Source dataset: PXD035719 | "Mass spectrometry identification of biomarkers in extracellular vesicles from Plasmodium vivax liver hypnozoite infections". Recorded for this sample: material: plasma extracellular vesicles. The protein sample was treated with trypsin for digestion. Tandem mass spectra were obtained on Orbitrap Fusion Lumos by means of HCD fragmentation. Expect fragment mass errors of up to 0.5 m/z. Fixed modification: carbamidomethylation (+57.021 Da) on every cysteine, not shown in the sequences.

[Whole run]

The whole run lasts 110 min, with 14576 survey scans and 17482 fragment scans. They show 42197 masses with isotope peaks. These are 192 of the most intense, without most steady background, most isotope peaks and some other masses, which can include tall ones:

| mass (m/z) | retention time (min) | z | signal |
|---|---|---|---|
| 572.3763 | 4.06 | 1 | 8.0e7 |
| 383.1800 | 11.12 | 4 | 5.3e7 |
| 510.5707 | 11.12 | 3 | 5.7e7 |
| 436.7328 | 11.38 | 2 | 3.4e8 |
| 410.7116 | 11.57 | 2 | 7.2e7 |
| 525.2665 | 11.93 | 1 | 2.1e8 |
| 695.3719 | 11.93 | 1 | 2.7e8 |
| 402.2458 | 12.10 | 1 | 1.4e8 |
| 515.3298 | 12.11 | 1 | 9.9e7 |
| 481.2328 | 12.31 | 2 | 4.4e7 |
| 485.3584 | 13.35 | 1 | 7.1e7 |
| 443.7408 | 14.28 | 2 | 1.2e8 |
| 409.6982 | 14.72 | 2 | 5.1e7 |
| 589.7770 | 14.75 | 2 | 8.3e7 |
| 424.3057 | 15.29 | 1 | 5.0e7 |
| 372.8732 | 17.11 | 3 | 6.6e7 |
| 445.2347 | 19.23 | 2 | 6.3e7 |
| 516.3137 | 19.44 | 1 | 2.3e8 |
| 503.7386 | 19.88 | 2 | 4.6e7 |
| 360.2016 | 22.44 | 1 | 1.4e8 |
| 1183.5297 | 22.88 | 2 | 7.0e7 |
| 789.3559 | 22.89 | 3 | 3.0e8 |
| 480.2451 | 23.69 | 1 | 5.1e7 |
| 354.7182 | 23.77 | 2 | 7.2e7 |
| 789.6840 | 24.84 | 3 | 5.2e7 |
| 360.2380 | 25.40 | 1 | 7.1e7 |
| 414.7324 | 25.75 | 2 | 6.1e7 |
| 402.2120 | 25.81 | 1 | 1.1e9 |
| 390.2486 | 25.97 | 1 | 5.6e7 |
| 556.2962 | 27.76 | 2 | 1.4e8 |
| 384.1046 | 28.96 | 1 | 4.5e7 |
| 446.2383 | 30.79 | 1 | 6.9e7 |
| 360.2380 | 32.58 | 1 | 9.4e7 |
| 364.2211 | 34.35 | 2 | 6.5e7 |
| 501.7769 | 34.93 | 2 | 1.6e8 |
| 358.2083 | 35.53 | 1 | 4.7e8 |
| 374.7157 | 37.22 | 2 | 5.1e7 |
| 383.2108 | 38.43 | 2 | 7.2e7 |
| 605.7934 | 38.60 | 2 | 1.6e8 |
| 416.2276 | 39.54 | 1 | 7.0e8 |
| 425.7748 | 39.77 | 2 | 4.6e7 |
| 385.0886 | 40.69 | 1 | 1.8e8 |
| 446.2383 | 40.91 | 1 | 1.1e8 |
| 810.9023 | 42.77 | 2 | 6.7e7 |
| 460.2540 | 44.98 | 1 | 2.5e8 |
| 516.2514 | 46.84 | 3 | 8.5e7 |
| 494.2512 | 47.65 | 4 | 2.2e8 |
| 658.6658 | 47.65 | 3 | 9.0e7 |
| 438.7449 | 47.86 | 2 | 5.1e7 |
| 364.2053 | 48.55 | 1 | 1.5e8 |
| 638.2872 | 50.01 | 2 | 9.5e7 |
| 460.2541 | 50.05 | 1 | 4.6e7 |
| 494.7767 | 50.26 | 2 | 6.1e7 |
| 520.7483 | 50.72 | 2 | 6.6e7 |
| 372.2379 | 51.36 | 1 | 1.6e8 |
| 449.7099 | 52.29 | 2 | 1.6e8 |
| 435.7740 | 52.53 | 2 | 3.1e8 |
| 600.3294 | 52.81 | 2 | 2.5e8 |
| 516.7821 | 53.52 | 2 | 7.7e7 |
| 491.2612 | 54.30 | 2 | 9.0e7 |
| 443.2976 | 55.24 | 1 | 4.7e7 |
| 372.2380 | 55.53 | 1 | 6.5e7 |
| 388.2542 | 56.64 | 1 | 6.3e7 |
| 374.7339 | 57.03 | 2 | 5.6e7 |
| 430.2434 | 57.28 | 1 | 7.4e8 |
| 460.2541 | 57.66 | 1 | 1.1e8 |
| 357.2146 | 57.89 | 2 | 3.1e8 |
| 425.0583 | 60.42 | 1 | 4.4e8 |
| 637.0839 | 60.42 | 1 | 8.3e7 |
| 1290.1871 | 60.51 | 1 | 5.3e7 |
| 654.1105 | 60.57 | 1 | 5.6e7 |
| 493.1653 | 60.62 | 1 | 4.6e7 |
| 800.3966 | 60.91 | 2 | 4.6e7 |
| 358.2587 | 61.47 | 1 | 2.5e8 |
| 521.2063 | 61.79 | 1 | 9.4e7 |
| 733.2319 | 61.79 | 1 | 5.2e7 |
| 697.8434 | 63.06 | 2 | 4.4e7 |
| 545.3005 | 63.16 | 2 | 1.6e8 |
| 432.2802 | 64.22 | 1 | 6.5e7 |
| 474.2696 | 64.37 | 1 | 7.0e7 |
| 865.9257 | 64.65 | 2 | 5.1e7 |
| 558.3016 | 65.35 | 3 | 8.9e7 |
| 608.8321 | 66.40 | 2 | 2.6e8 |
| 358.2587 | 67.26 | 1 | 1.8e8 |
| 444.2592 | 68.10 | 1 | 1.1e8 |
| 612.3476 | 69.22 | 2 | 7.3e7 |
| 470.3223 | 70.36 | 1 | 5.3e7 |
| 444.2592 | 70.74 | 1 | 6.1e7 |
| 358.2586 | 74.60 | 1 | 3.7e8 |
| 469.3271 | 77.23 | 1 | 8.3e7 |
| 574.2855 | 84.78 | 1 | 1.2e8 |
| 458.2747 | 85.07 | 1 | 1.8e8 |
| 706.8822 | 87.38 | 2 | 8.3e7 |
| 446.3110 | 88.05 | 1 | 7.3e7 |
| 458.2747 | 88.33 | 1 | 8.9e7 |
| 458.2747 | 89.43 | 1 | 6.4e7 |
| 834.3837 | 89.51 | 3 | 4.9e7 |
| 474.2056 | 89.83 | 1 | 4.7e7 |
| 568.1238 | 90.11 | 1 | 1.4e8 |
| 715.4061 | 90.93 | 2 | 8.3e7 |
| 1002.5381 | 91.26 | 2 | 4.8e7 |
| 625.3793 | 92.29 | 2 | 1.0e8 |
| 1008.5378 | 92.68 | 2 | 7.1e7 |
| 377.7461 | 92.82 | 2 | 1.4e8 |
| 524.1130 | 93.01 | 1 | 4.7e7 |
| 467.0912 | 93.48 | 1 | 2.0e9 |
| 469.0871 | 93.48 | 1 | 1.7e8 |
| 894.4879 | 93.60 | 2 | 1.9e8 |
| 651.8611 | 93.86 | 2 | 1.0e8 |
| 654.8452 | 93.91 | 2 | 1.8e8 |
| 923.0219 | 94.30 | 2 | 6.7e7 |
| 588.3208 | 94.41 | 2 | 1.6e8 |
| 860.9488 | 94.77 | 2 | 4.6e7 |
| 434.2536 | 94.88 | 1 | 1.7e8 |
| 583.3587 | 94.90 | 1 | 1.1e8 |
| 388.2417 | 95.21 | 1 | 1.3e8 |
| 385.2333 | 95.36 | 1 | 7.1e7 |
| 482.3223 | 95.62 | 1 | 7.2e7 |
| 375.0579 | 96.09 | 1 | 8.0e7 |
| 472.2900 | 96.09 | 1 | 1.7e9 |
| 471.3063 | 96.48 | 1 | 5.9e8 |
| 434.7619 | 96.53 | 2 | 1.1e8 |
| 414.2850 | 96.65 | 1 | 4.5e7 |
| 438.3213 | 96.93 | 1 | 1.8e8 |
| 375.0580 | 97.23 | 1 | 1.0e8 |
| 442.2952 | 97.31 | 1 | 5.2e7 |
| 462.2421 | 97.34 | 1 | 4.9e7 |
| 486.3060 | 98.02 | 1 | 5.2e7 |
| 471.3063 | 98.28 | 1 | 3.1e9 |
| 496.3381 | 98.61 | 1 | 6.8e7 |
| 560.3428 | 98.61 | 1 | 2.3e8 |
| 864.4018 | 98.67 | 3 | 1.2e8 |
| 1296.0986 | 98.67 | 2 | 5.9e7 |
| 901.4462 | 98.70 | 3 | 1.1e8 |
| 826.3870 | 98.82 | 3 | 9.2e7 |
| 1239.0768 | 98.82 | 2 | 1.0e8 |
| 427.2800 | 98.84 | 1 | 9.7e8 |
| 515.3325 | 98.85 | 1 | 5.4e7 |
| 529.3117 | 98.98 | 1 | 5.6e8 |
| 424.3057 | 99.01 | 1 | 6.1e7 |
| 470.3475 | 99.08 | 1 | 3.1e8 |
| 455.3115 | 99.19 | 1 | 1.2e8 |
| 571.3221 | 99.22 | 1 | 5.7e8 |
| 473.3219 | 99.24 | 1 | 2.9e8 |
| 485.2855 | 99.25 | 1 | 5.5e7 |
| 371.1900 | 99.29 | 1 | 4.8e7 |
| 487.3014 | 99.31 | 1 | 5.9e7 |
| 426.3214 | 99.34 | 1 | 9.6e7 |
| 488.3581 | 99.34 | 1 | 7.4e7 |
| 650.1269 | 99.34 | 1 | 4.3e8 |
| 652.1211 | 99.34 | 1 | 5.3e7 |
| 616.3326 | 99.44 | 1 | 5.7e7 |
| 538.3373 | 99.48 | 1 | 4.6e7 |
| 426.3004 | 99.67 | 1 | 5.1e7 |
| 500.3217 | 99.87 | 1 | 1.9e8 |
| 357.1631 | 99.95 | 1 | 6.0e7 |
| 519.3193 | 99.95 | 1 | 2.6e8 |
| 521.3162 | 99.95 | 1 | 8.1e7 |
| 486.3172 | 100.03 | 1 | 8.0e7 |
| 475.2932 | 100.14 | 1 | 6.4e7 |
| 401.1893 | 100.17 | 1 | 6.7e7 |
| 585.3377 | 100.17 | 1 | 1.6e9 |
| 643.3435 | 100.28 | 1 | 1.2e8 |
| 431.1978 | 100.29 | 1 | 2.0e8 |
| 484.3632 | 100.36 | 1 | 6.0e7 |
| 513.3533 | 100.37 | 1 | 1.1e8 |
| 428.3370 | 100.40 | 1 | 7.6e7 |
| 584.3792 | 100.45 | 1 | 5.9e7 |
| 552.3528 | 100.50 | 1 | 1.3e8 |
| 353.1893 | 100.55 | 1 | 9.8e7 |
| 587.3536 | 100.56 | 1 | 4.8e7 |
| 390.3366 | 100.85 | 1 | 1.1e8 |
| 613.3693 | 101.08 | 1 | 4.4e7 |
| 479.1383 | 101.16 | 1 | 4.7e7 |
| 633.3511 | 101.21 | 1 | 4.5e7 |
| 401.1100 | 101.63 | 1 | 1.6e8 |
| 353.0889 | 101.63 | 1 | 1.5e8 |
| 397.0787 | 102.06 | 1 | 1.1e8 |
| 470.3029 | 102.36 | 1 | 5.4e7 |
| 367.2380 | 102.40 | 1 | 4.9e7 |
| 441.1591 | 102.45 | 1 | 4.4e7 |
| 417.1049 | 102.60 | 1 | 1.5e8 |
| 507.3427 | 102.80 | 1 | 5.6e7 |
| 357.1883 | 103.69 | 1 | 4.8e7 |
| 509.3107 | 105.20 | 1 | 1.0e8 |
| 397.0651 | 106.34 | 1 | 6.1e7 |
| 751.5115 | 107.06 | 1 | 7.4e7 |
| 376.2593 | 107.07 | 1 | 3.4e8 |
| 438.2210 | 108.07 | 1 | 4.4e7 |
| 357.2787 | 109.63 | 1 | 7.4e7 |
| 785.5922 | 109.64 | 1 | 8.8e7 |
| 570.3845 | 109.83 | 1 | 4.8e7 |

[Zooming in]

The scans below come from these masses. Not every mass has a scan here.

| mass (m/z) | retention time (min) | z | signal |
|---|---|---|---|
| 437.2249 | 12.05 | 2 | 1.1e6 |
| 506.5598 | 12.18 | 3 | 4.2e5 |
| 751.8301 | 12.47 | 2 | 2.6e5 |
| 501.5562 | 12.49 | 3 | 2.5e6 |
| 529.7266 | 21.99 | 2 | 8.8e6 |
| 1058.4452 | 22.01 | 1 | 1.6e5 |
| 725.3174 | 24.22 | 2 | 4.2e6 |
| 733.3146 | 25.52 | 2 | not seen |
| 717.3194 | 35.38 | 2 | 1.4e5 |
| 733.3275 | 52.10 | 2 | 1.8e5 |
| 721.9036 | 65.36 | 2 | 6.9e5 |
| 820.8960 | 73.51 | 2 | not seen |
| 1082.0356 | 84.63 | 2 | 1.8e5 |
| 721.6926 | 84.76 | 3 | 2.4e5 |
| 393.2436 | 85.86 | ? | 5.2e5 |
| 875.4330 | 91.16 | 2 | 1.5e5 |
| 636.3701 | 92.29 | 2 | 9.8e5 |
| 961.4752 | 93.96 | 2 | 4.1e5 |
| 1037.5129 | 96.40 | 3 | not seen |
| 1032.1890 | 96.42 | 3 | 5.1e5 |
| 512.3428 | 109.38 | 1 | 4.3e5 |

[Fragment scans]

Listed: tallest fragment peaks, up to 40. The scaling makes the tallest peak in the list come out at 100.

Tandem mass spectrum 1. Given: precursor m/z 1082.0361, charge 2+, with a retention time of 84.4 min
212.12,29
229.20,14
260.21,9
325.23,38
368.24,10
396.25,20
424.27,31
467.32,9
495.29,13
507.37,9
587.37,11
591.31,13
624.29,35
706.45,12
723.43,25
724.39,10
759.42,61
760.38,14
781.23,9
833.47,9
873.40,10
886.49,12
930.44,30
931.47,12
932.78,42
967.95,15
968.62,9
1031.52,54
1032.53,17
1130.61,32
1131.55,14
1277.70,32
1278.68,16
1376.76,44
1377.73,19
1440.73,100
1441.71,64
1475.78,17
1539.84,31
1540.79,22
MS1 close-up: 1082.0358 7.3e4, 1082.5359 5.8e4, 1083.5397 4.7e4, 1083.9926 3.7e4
Interpretation: VEAPNLVYM(+15.99)VTGNPASDEIK
Probability: 99%
Ion assignments:
- 212.12: b2-NH3
- 229.20: b2
- 260.21: y2
- 507.37: y10-H2O++
- 591.31: y5
- 624.29: b6
- 706.45: b7-NH3
- 723.43: b7
- 724.39: b7 iso1
- 759.42: y7
- 760.38: y7 iso1
- 873.40: y8
- 886.49: b8
- 930.44: y9
- 931.47: y9 iso1
- 932.78: y17++
- 967.95: y18++
- 1031.52: y10
- 1032.53: y10 iso1
- 1130.61: y11
- 1131.55: y11 iso1
- 1277.70: y12
- 1278.68: y12 iso1
- 1376.76: a13
- 1440.73: y13
- 1441.71: y13 iso1
- 1539.84: y14
- 1540.79: y14 iso1

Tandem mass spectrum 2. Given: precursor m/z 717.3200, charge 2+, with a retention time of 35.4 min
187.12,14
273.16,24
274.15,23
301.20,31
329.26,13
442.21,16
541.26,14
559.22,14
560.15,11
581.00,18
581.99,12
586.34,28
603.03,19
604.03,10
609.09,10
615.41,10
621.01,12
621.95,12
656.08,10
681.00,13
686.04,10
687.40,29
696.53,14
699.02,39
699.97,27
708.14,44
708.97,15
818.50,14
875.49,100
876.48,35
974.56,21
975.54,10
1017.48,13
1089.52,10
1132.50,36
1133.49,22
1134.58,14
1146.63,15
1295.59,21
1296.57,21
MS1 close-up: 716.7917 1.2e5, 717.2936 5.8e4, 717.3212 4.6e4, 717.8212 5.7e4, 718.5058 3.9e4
Interpretation: GETGDVGMTGAEGPR
Probability: 99%
Ion assignments:
- 187.12: b2
- 329.26: y3
- 442.21: b5-H2O
- 541.26: b6-H2O
- 559.22: b6
- 586.34: y6
- 615.41: y13-H2O++
- 687.40: y7
- 708.14: precursor-H2O++
- 818.50: y8
- 875.49: y9
- 876.48: y9 iso1
- 974.56: y10
- 975.54: y10 iso1
- 1089.52: y11
- 1146.63: y12

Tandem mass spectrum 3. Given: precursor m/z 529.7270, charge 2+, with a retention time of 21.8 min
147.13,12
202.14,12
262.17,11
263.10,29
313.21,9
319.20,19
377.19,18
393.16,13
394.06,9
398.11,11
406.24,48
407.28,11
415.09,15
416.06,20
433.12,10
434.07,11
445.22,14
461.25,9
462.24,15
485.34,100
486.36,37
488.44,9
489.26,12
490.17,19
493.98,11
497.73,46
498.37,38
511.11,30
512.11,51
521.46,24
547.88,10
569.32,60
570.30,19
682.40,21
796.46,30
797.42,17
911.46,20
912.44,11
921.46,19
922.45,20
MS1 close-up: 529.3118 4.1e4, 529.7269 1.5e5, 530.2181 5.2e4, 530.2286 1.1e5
Interpretation: M(+15.99)DNIYSGDK
Probability: 99%
Ion assignments:
- 147.13: y1
- 262.17: y2
- 263.10: b2
- 319.20: y3
- 377.19: b3
- 406.24: y4
- 407.28: y4 iso1
- 462.24: a4
- 490.17: b4
- 569.32: y5
- 570.30: y5 iso1
- 682.40: y6
- 796.46: y7
- 911.46: y8

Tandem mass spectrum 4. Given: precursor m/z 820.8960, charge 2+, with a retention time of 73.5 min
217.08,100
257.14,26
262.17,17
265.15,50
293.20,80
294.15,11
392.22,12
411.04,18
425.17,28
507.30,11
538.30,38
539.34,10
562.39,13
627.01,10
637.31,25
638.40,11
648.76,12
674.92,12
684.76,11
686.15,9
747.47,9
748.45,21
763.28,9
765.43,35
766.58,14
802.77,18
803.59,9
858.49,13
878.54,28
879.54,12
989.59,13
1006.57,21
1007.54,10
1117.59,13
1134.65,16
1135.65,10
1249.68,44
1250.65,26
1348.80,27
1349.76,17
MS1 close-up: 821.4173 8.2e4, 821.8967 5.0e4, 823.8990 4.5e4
Interpretation: YEVDQQIQVLM(+31.99)DK
Probability: 90%
Ion assignments:
- 262.17: y2
- 265.15: a2
- 293.20: b2
- 392.22: b3
- 425.17: y3
- 507.30: b4
- 538.30: y4
- 539.34: y4 iso1
- 637.31: y5
- 638.40: y5 iso1
- 674.92: y11++
- 747.47: y6-H2O
- 748.45: y6-NH3
- 763.28: b6
- 765.43: y6
- 766.58: y6 iso1
- 858.49: b7-H2O
- 878.54: y7
- 879.54: y7 iso1
- 989.59: y8-NH3
- 1006.57: y8
- 1007.54: y8 iso1
- 1117.59: y9-NH3
- 1134.65: y9
- 1135.65: y9 iso1
- 1249.68: y10
- 1250.65: y10 iso1
- 1348.80: y11
- 1349.76: y11 iso1

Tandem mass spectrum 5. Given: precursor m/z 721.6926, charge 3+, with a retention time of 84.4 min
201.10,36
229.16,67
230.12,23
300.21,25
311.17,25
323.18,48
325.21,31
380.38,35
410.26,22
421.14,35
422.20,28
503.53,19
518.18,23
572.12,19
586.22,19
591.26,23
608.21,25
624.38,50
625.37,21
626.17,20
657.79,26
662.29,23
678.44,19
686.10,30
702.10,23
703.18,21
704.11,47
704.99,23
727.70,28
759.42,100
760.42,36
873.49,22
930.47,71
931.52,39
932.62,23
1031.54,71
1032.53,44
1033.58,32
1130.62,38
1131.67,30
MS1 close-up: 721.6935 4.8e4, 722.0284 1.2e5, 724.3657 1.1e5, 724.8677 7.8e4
The same neutral mass as scan 1, at another charge and at about the same time. Recurring here: scan 1's b2, b6, y5, y7, y8, y9, y10 and y11.
Interpretation: VEAPNLVYM(+15.99)VTGNPASDEIK
Probability: 99%
Ion assignments:
- 201.10: a2
- 229.16: b2
- 300.21: b3
- 380.38: y7++
- 591.26: y5
- 624.38: b6
- 625.37: b6 iso1
- 662.29: y6
- 759.42: y7
- 760.42: y7 iso1
- 873.49: y8
- 930.47: y9
- 931.52: y9 iso1
- 1031.54: y10
- 1130.62: y11
- 1131.67: y11 iso1

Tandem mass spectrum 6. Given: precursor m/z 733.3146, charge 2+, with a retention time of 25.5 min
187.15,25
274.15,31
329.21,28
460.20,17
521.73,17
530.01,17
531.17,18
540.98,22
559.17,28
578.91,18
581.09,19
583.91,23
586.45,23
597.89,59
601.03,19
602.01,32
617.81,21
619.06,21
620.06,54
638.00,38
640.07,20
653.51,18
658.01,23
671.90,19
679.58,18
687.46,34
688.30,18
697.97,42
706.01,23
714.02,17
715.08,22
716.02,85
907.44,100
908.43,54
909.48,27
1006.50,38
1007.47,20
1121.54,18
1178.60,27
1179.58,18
Compared with scan 2, this peptide measures about 31.99 Da heavier. Recurring here: that scan's b2, b6, y3, y6 and y7. Shifted by that mass: that scan's y9 to 907.44, y10 to 1006.50, y11 to 1121.54, y12 to 1178.60.
Interpretation: GETGDVGM(+31.99)TGAEGPR
Probability: 90%
Ion assignments:
- 187.15: b2
- 329.21: y3
- 460.20: b5
- 559.17: b6
- 586.45: y6
- 687.46: y7
- 688.30: y7 iso1
- 907.44: y9
- 908.43: y9 iso1
- 1006.50: y10
- 1007.47: y10 iso1
- 1121.54: y11
- 1178.60: y12
- 1179.58: y12 iso1

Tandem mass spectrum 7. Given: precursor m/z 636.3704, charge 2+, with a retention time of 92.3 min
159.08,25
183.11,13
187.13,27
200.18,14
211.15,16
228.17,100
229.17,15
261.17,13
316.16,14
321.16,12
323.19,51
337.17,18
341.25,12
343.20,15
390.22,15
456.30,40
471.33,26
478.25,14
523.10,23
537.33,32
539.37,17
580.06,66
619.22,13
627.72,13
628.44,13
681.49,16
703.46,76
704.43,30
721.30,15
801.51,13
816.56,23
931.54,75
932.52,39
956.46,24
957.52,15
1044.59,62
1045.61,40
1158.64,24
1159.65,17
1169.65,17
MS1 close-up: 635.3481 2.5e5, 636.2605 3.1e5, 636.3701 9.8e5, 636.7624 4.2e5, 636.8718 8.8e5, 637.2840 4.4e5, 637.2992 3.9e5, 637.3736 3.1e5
Interpretation: INIDIPLPLGGK and a sodium ion in place of a proton (+21.982 Da), position not fixed by the fragments
Probability: 90%
Ion assignments:
- 187.13: y2-NH3
- 200.18: a2
- 211.15: b2-NH3
- 228.17: b2
- 261.17: y3
- 323.19: b3-H2O
- 341.25: b3
- 471.33: y5
- 478.25: b4
- 523.10: y10++
- 580.06: y11++
- 627.72: precursor-H2O++
- 681.49: y7
- 801.51: b7
- 931.54: y9
- 932.52: y9 iso1
- 1044.59: y10
- 1045.61: y10 iso1
- 1158.64: y11
- 1159.65: y11 iso1

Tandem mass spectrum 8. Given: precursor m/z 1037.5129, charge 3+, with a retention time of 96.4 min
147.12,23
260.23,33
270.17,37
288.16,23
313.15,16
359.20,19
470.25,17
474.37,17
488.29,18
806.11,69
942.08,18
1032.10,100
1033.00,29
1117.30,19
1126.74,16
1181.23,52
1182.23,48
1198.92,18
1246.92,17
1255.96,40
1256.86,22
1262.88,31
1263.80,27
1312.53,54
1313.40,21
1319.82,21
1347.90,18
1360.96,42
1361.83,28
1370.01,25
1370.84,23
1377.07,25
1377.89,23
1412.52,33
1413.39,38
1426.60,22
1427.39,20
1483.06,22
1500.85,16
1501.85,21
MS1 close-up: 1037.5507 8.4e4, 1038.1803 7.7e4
Interpretation: SSIAELNNNIQSVSDTSSVTFQYLTLLK with a calcium ion in place of two protons (+37.947 Da); the site is not settled
Probability: 40%
Also possible: something else, probability 60%
Ion assignments:
- 147.12: y1
- 260.23: y2
- 270.17: b3-H2O
- 288.16: b3
- 359.20: b4
- 470.25: b5-H2O
- 474.37: y4
- 488.29: b5
- 806.11: b15++
- 1117.30: b21++
- 1126.74: y9
- 1181.23: b22++
- 1198.92: y21++
- 1255.96: y22++
- 1262.88: b23++
- 1312.53: y23++
- 1360.96: b25-H2O++
- 1370.01: b25++
- 1377.07: y24++
- 1412.52: y25++
- 1426.60: b26++
- 1483.06: b27++
- 1500.85: y13

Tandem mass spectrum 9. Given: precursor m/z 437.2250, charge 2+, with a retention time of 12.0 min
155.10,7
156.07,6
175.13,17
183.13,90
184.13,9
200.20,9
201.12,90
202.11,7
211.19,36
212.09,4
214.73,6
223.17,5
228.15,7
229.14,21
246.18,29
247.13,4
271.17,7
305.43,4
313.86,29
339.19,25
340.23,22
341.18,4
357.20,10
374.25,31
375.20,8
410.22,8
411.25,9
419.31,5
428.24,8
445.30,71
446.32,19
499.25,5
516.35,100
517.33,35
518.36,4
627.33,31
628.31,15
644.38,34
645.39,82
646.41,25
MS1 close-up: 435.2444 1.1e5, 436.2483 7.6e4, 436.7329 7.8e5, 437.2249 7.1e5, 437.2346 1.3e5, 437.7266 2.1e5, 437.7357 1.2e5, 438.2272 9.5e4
Interpretation: EVQ(+0.98)AAQAR
Probability: 50%
Also possible: EVQAAQ(+0.98)AR, probability 45%
The fragments leave the site open.
Ion assignments for the first candidate:
- 175.13: y1
- 201.12: a2
- 211.19: b2-H2O
- 223.17: y4++
- 228.15: y2-H2O
- 229.14: b2
- 246.18: y2
- 357.20: y3-NH3
- 374.25: y3
- 375.20: y3 iso1
- 411.25: b4-H2O
- 445.30: y4
- 446.32: y4 iso1
- 499.25: y5-NH3
- 516.35: y5
- 517.33: y5 iso1
- 645.39: y6
- 646.41: y6 iso1

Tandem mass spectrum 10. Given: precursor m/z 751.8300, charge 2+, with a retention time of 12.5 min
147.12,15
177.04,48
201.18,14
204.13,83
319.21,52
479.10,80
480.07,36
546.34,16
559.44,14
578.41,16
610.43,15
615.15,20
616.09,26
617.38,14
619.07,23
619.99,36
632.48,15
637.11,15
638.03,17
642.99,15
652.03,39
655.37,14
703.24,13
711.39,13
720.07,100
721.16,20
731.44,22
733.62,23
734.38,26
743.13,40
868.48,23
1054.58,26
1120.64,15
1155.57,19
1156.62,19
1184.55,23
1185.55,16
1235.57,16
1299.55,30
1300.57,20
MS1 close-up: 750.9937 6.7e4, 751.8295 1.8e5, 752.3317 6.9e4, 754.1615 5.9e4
Interpretation: AEM(+15.99)TGEHNANLN(+0.98)GK
Probability: 99%
Ion assignments:
- 147.12: y1
- 201.18: b2
- 204.13: y2
- 319.21: y3
- 479.10: b9++
- 546.34: y5
- 578.41: y11++
- 617.38: y6
- 642.99: y12-H2O++
- 652.03: y12++
- 731.44: y7
- 743.13: precursor-H2O++
- 868.48: y8
- 1054.58: y10
- 1155.57: y11
- 1184.55: b11
- 1185.55: b11 iso1
- 1299.55: b12
- 1300.57: b12 iso1

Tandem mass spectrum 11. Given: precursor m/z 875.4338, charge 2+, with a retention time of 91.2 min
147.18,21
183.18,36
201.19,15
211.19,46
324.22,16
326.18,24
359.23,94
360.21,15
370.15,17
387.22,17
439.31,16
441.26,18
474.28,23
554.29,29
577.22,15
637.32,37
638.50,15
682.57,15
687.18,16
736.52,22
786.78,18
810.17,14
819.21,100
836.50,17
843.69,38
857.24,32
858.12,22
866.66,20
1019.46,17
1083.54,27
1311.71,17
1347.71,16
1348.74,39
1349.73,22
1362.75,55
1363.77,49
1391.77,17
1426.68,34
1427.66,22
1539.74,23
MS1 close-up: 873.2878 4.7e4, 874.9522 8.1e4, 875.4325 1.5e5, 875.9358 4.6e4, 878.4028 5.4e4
Interpretation: IPIDDLTM(+15.99)VVYDPDK
Probability: 99%
Ion assignments:
- 147.18: y1
- 183.18: a2
- 211.19: b2
- 324.22: b3
- 359.23: y3
- 360.21: y3 iso1
- 439.31: b4
- 474.28: y4
- 554.29: b5
- 637.32: y5
- 638.50: y5 iso1
- 736.52: y6
- 819.21: y14++
- 866.66: precursor-H2O++
- 1083.54: y9
- 1311.71: y11
- 1391.77: b12
- 1426.68: y12
- 1427.66: y12 iso1
- 1539.74: y13

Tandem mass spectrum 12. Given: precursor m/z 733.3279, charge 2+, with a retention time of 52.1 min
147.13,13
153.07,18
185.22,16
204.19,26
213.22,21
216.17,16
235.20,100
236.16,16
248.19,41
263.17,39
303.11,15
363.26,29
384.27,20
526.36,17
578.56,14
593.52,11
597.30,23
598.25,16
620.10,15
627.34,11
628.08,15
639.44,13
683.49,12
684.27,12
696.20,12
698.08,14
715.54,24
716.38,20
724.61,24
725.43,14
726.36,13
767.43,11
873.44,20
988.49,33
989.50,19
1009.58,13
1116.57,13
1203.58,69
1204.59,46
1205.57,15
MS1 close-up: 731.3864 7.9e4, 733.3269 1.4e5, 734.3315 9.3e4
Interpretation: VYSQDFEAYN(+0.98)TK
Probability: 99%
Ion assignments:
- 147.13: y1
- 235.20: a2
- 248.19: y2
- 263.17: b2
- 363.26: y3
- 526.36: y4
- 597.30: y5
- 724.61: precursor-H2O++
- 726.36: y6
- 873.44: y7
- 988.49: y8
- 989.50: y8 iso1
- 1116.57: y9
- 1203.58: y10
- 1204.59: y10 iso1

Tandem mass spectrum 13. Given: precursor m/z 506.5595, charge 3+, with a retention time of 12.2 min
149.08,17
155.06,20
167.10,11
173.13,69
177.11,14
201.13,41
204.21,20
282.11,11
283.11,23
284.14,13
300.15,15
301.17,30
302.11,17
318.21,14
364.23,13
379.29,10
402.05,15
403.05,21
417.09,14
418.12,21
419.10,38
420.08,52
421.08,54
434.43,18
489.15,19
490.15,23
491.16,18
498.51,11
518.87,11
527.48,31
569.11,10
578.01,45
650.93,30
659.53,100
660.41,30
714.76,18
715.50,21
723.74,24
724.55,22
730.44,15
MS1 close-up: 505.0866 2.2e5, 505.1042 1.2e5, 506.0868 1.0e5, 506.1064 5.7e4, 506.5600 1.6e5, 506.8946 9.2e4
Against scan 10, this peptide measures about 15.01 Da heavier. Shared peaks include scan 10's b2, y2 and y11++. Moved by the same mass, divided by the ion's charge: scan 10's y12++ to 659.53.
Interpretation: AEM(+31.99)TGEHNANLNGK
Probability: 90%
Ion assignments:
- 173.13: a2
- 201.13: b2
- 204.21: y2
- 300.15: y3-H2O
- 301.17: y3-NH3
- 318.21: y3
- 364.23: b3
- 434.43: y8++
- 527.48: y10++
- 578.01: y11++
- 659.53: y12++
- 723.74: y13++
- 730.44: y7

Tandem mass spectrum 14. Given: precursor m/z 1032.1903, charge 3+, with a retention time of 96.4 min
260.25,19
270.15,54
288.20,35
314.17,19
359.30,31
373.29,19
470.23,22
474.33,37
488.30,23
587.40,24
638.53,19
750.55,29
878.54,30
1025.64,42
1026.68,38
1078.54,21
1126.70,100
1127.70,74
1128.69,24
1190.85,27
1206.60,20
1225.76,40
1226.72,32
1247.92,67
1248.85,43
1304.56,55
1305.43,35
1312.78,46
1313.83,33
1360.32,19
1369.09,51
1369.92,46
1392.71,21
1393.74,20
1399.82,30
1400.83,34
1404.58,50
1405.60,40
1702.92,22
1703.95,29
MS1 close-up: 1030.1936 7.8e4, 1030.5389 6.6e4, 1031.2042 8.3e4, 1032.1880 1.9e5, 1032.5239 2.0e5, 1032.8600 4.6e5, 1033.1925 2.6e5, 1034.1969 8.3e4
Interpretation: unidentified

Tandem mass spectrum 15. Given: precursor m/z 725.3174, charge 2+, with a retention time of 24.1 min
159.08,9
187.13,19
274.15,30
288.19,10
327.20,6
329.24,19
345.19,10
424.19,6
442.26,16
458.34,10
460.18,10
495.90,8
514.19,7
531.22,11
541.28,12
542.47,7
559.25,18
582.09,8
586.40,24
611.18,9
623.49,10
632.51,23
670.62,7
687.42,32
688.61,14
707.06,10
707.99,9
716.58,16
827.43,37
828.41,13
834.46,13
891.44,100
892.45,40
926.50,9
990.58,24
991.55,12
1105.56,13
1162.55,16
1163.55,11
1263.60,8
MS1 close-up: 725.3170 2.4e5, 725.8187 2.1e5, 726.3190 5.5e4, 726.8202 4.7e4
Against scan 2, the neutral mass is about 15.99 Da heavier. The peaks in common include scan 2's b2, b6, y3, y6 and y7. Shifted by that mass: that scan's y8 to 834.46, y9 to 891.44, y10 to 990.58, y11 to 1105.56, y12 to 1162.55.
Interpretation: GETGDVGM(+15.99)TGAEGPR
Probability: 99%
Ion assignments:
- 159.08: a2
- 187.13: b2
- 288.19: b3
- 327.20: b4-H2O
- 329.24: y3
- 345.19: b4
- 442.26: b5-H2O
- 458.34: y4
- 460.18: b5
- 495.90: y10++
- 531.22: a6
- 541.28: b6-H2O
- 559.25: b6
- 582.09: y12++
- 586.40: y6
- 623.49: y13-H2O++
- 632.51: y13++
- 687.42: y7
- 688.61: y7 iso1
- 716.58: precursor-H2O++
- 834.46: y8
- 891.44: y9
- 892.45: y9 iso1
- 990.58: y10
- 991.55: y10 iso1
- 1105.56: y11
- 1162.55: y12
- 1163.55: y12 iso1
- 1263.60: y13

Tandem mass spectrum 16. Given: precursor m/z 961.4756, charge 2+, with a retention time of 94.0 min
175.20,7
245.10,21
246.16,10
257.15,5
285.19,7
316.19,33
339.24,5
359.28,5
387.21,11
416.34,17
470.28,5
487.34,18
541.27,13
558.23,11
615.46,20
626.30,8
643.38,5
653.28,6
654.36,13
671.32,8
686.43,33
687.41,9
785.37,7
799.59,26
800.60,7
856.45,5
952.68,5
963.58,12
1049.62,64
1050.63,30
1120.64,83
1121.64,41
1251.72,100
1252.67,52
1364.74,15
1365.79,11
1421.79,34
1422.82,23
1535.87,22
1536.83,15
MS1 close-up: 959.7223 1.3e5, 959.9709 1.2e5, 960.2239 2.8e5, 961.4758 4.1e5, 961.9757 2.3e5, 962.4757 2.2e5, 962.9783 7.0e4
Interpretation: DEAANGLMASYLAQAGLAR
Probability: 99%
Ion assignments:
- 175.20: y1
- 245.10: b2
- 246.16: y2
- 316.19: b3
- 359.28: y3
- 387.21: b4
- 416.34: y4
- 470.28: y5-NH3
- 487.34: y5
- 541.27: b6-NH3
- 558.23: b6
- 615.46: y6
- 626.30: y12++
- 643.38: a7
- 653.28: b7-H2O
- 654.36: b7-NH3
- 671.32: b7
- 686.43: y7
- 687.41: y7 iso1
- 785.37: b8-NH3
- 799.59: y8
- 800.60: y8 iso1
- 856.45: b9-NH3
- 952.68: precursor-H2O++
- 1049.62: y10
- 1050.63: y10 iso1
- 1120.64: y11
- 1121.64: y11 iso1
- 1251.72: y12
- 1252.67: y12 iso1
- 1364.74: y13
- 1365.79: y13 iso1
- 1421.79: y14
- 1422.82: y14 iso1
- 1535.87: y15
- 1536.83: y15 iso1

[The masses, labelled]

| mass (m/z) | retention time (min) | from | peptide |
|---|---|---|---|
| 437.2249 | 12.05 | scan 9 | EVQ(+0.98)AAQAR (site uncertain) |
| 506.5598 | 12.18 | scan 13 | AEM(+31.99)TGEHNANLNGK |
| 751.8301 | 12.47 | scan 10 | AEM(+15.99)TGEHNANLN(+0.98)GK |
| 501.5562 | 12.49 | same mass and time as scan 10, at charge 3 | AEM(+15.99)TGEHNANLN(+0.98)GK |
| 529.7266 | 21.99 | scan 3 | M(+15.99)DNIYSGDK |
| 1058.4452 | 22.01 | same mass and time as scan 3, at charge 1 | M(+15.99)DNIYSGDK |
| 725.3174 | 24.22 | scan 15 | GETGDVGM(+15.99)TGAEGPR |
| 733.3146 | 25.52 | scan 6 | GETGDVGM(+31.99)TGAEGPR |
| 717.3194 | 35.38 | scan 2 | GETGDVGMTGAEGPR |
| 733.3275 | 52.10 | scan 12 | VYSQDFEAYN(+0.98)TK |
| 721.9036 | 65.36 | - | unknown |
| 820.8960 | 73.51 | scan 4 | YEVDQQIQVLM(+31.99)DK |
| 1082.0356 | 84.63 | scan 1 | VEAPNLVYM(+15.99)VTGNPASDEIK |
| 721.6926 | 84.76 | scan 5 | VEAPNLVYM(+15.99)VTGNPASDEIK |
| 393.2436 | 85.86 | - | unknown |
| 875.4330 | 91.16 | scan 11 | IPIDDLTM(+15.99)VVYDPDK |
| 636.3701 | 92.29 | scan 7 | INIDIPLPLGGK with a sodium ion in place of a proton (+21.982 Da); the site is not settled |
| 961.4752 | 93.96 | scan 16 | DEAANGLMASYLAQAGLAR |
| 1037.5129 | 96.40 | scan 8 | SSIAELNNNIQSVSDTSSVTFQYLTLLK + a calcium ion in place of two protons (+37.947 Da) (site open) (only a guess) |
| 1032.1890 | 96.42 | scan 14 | unknown |
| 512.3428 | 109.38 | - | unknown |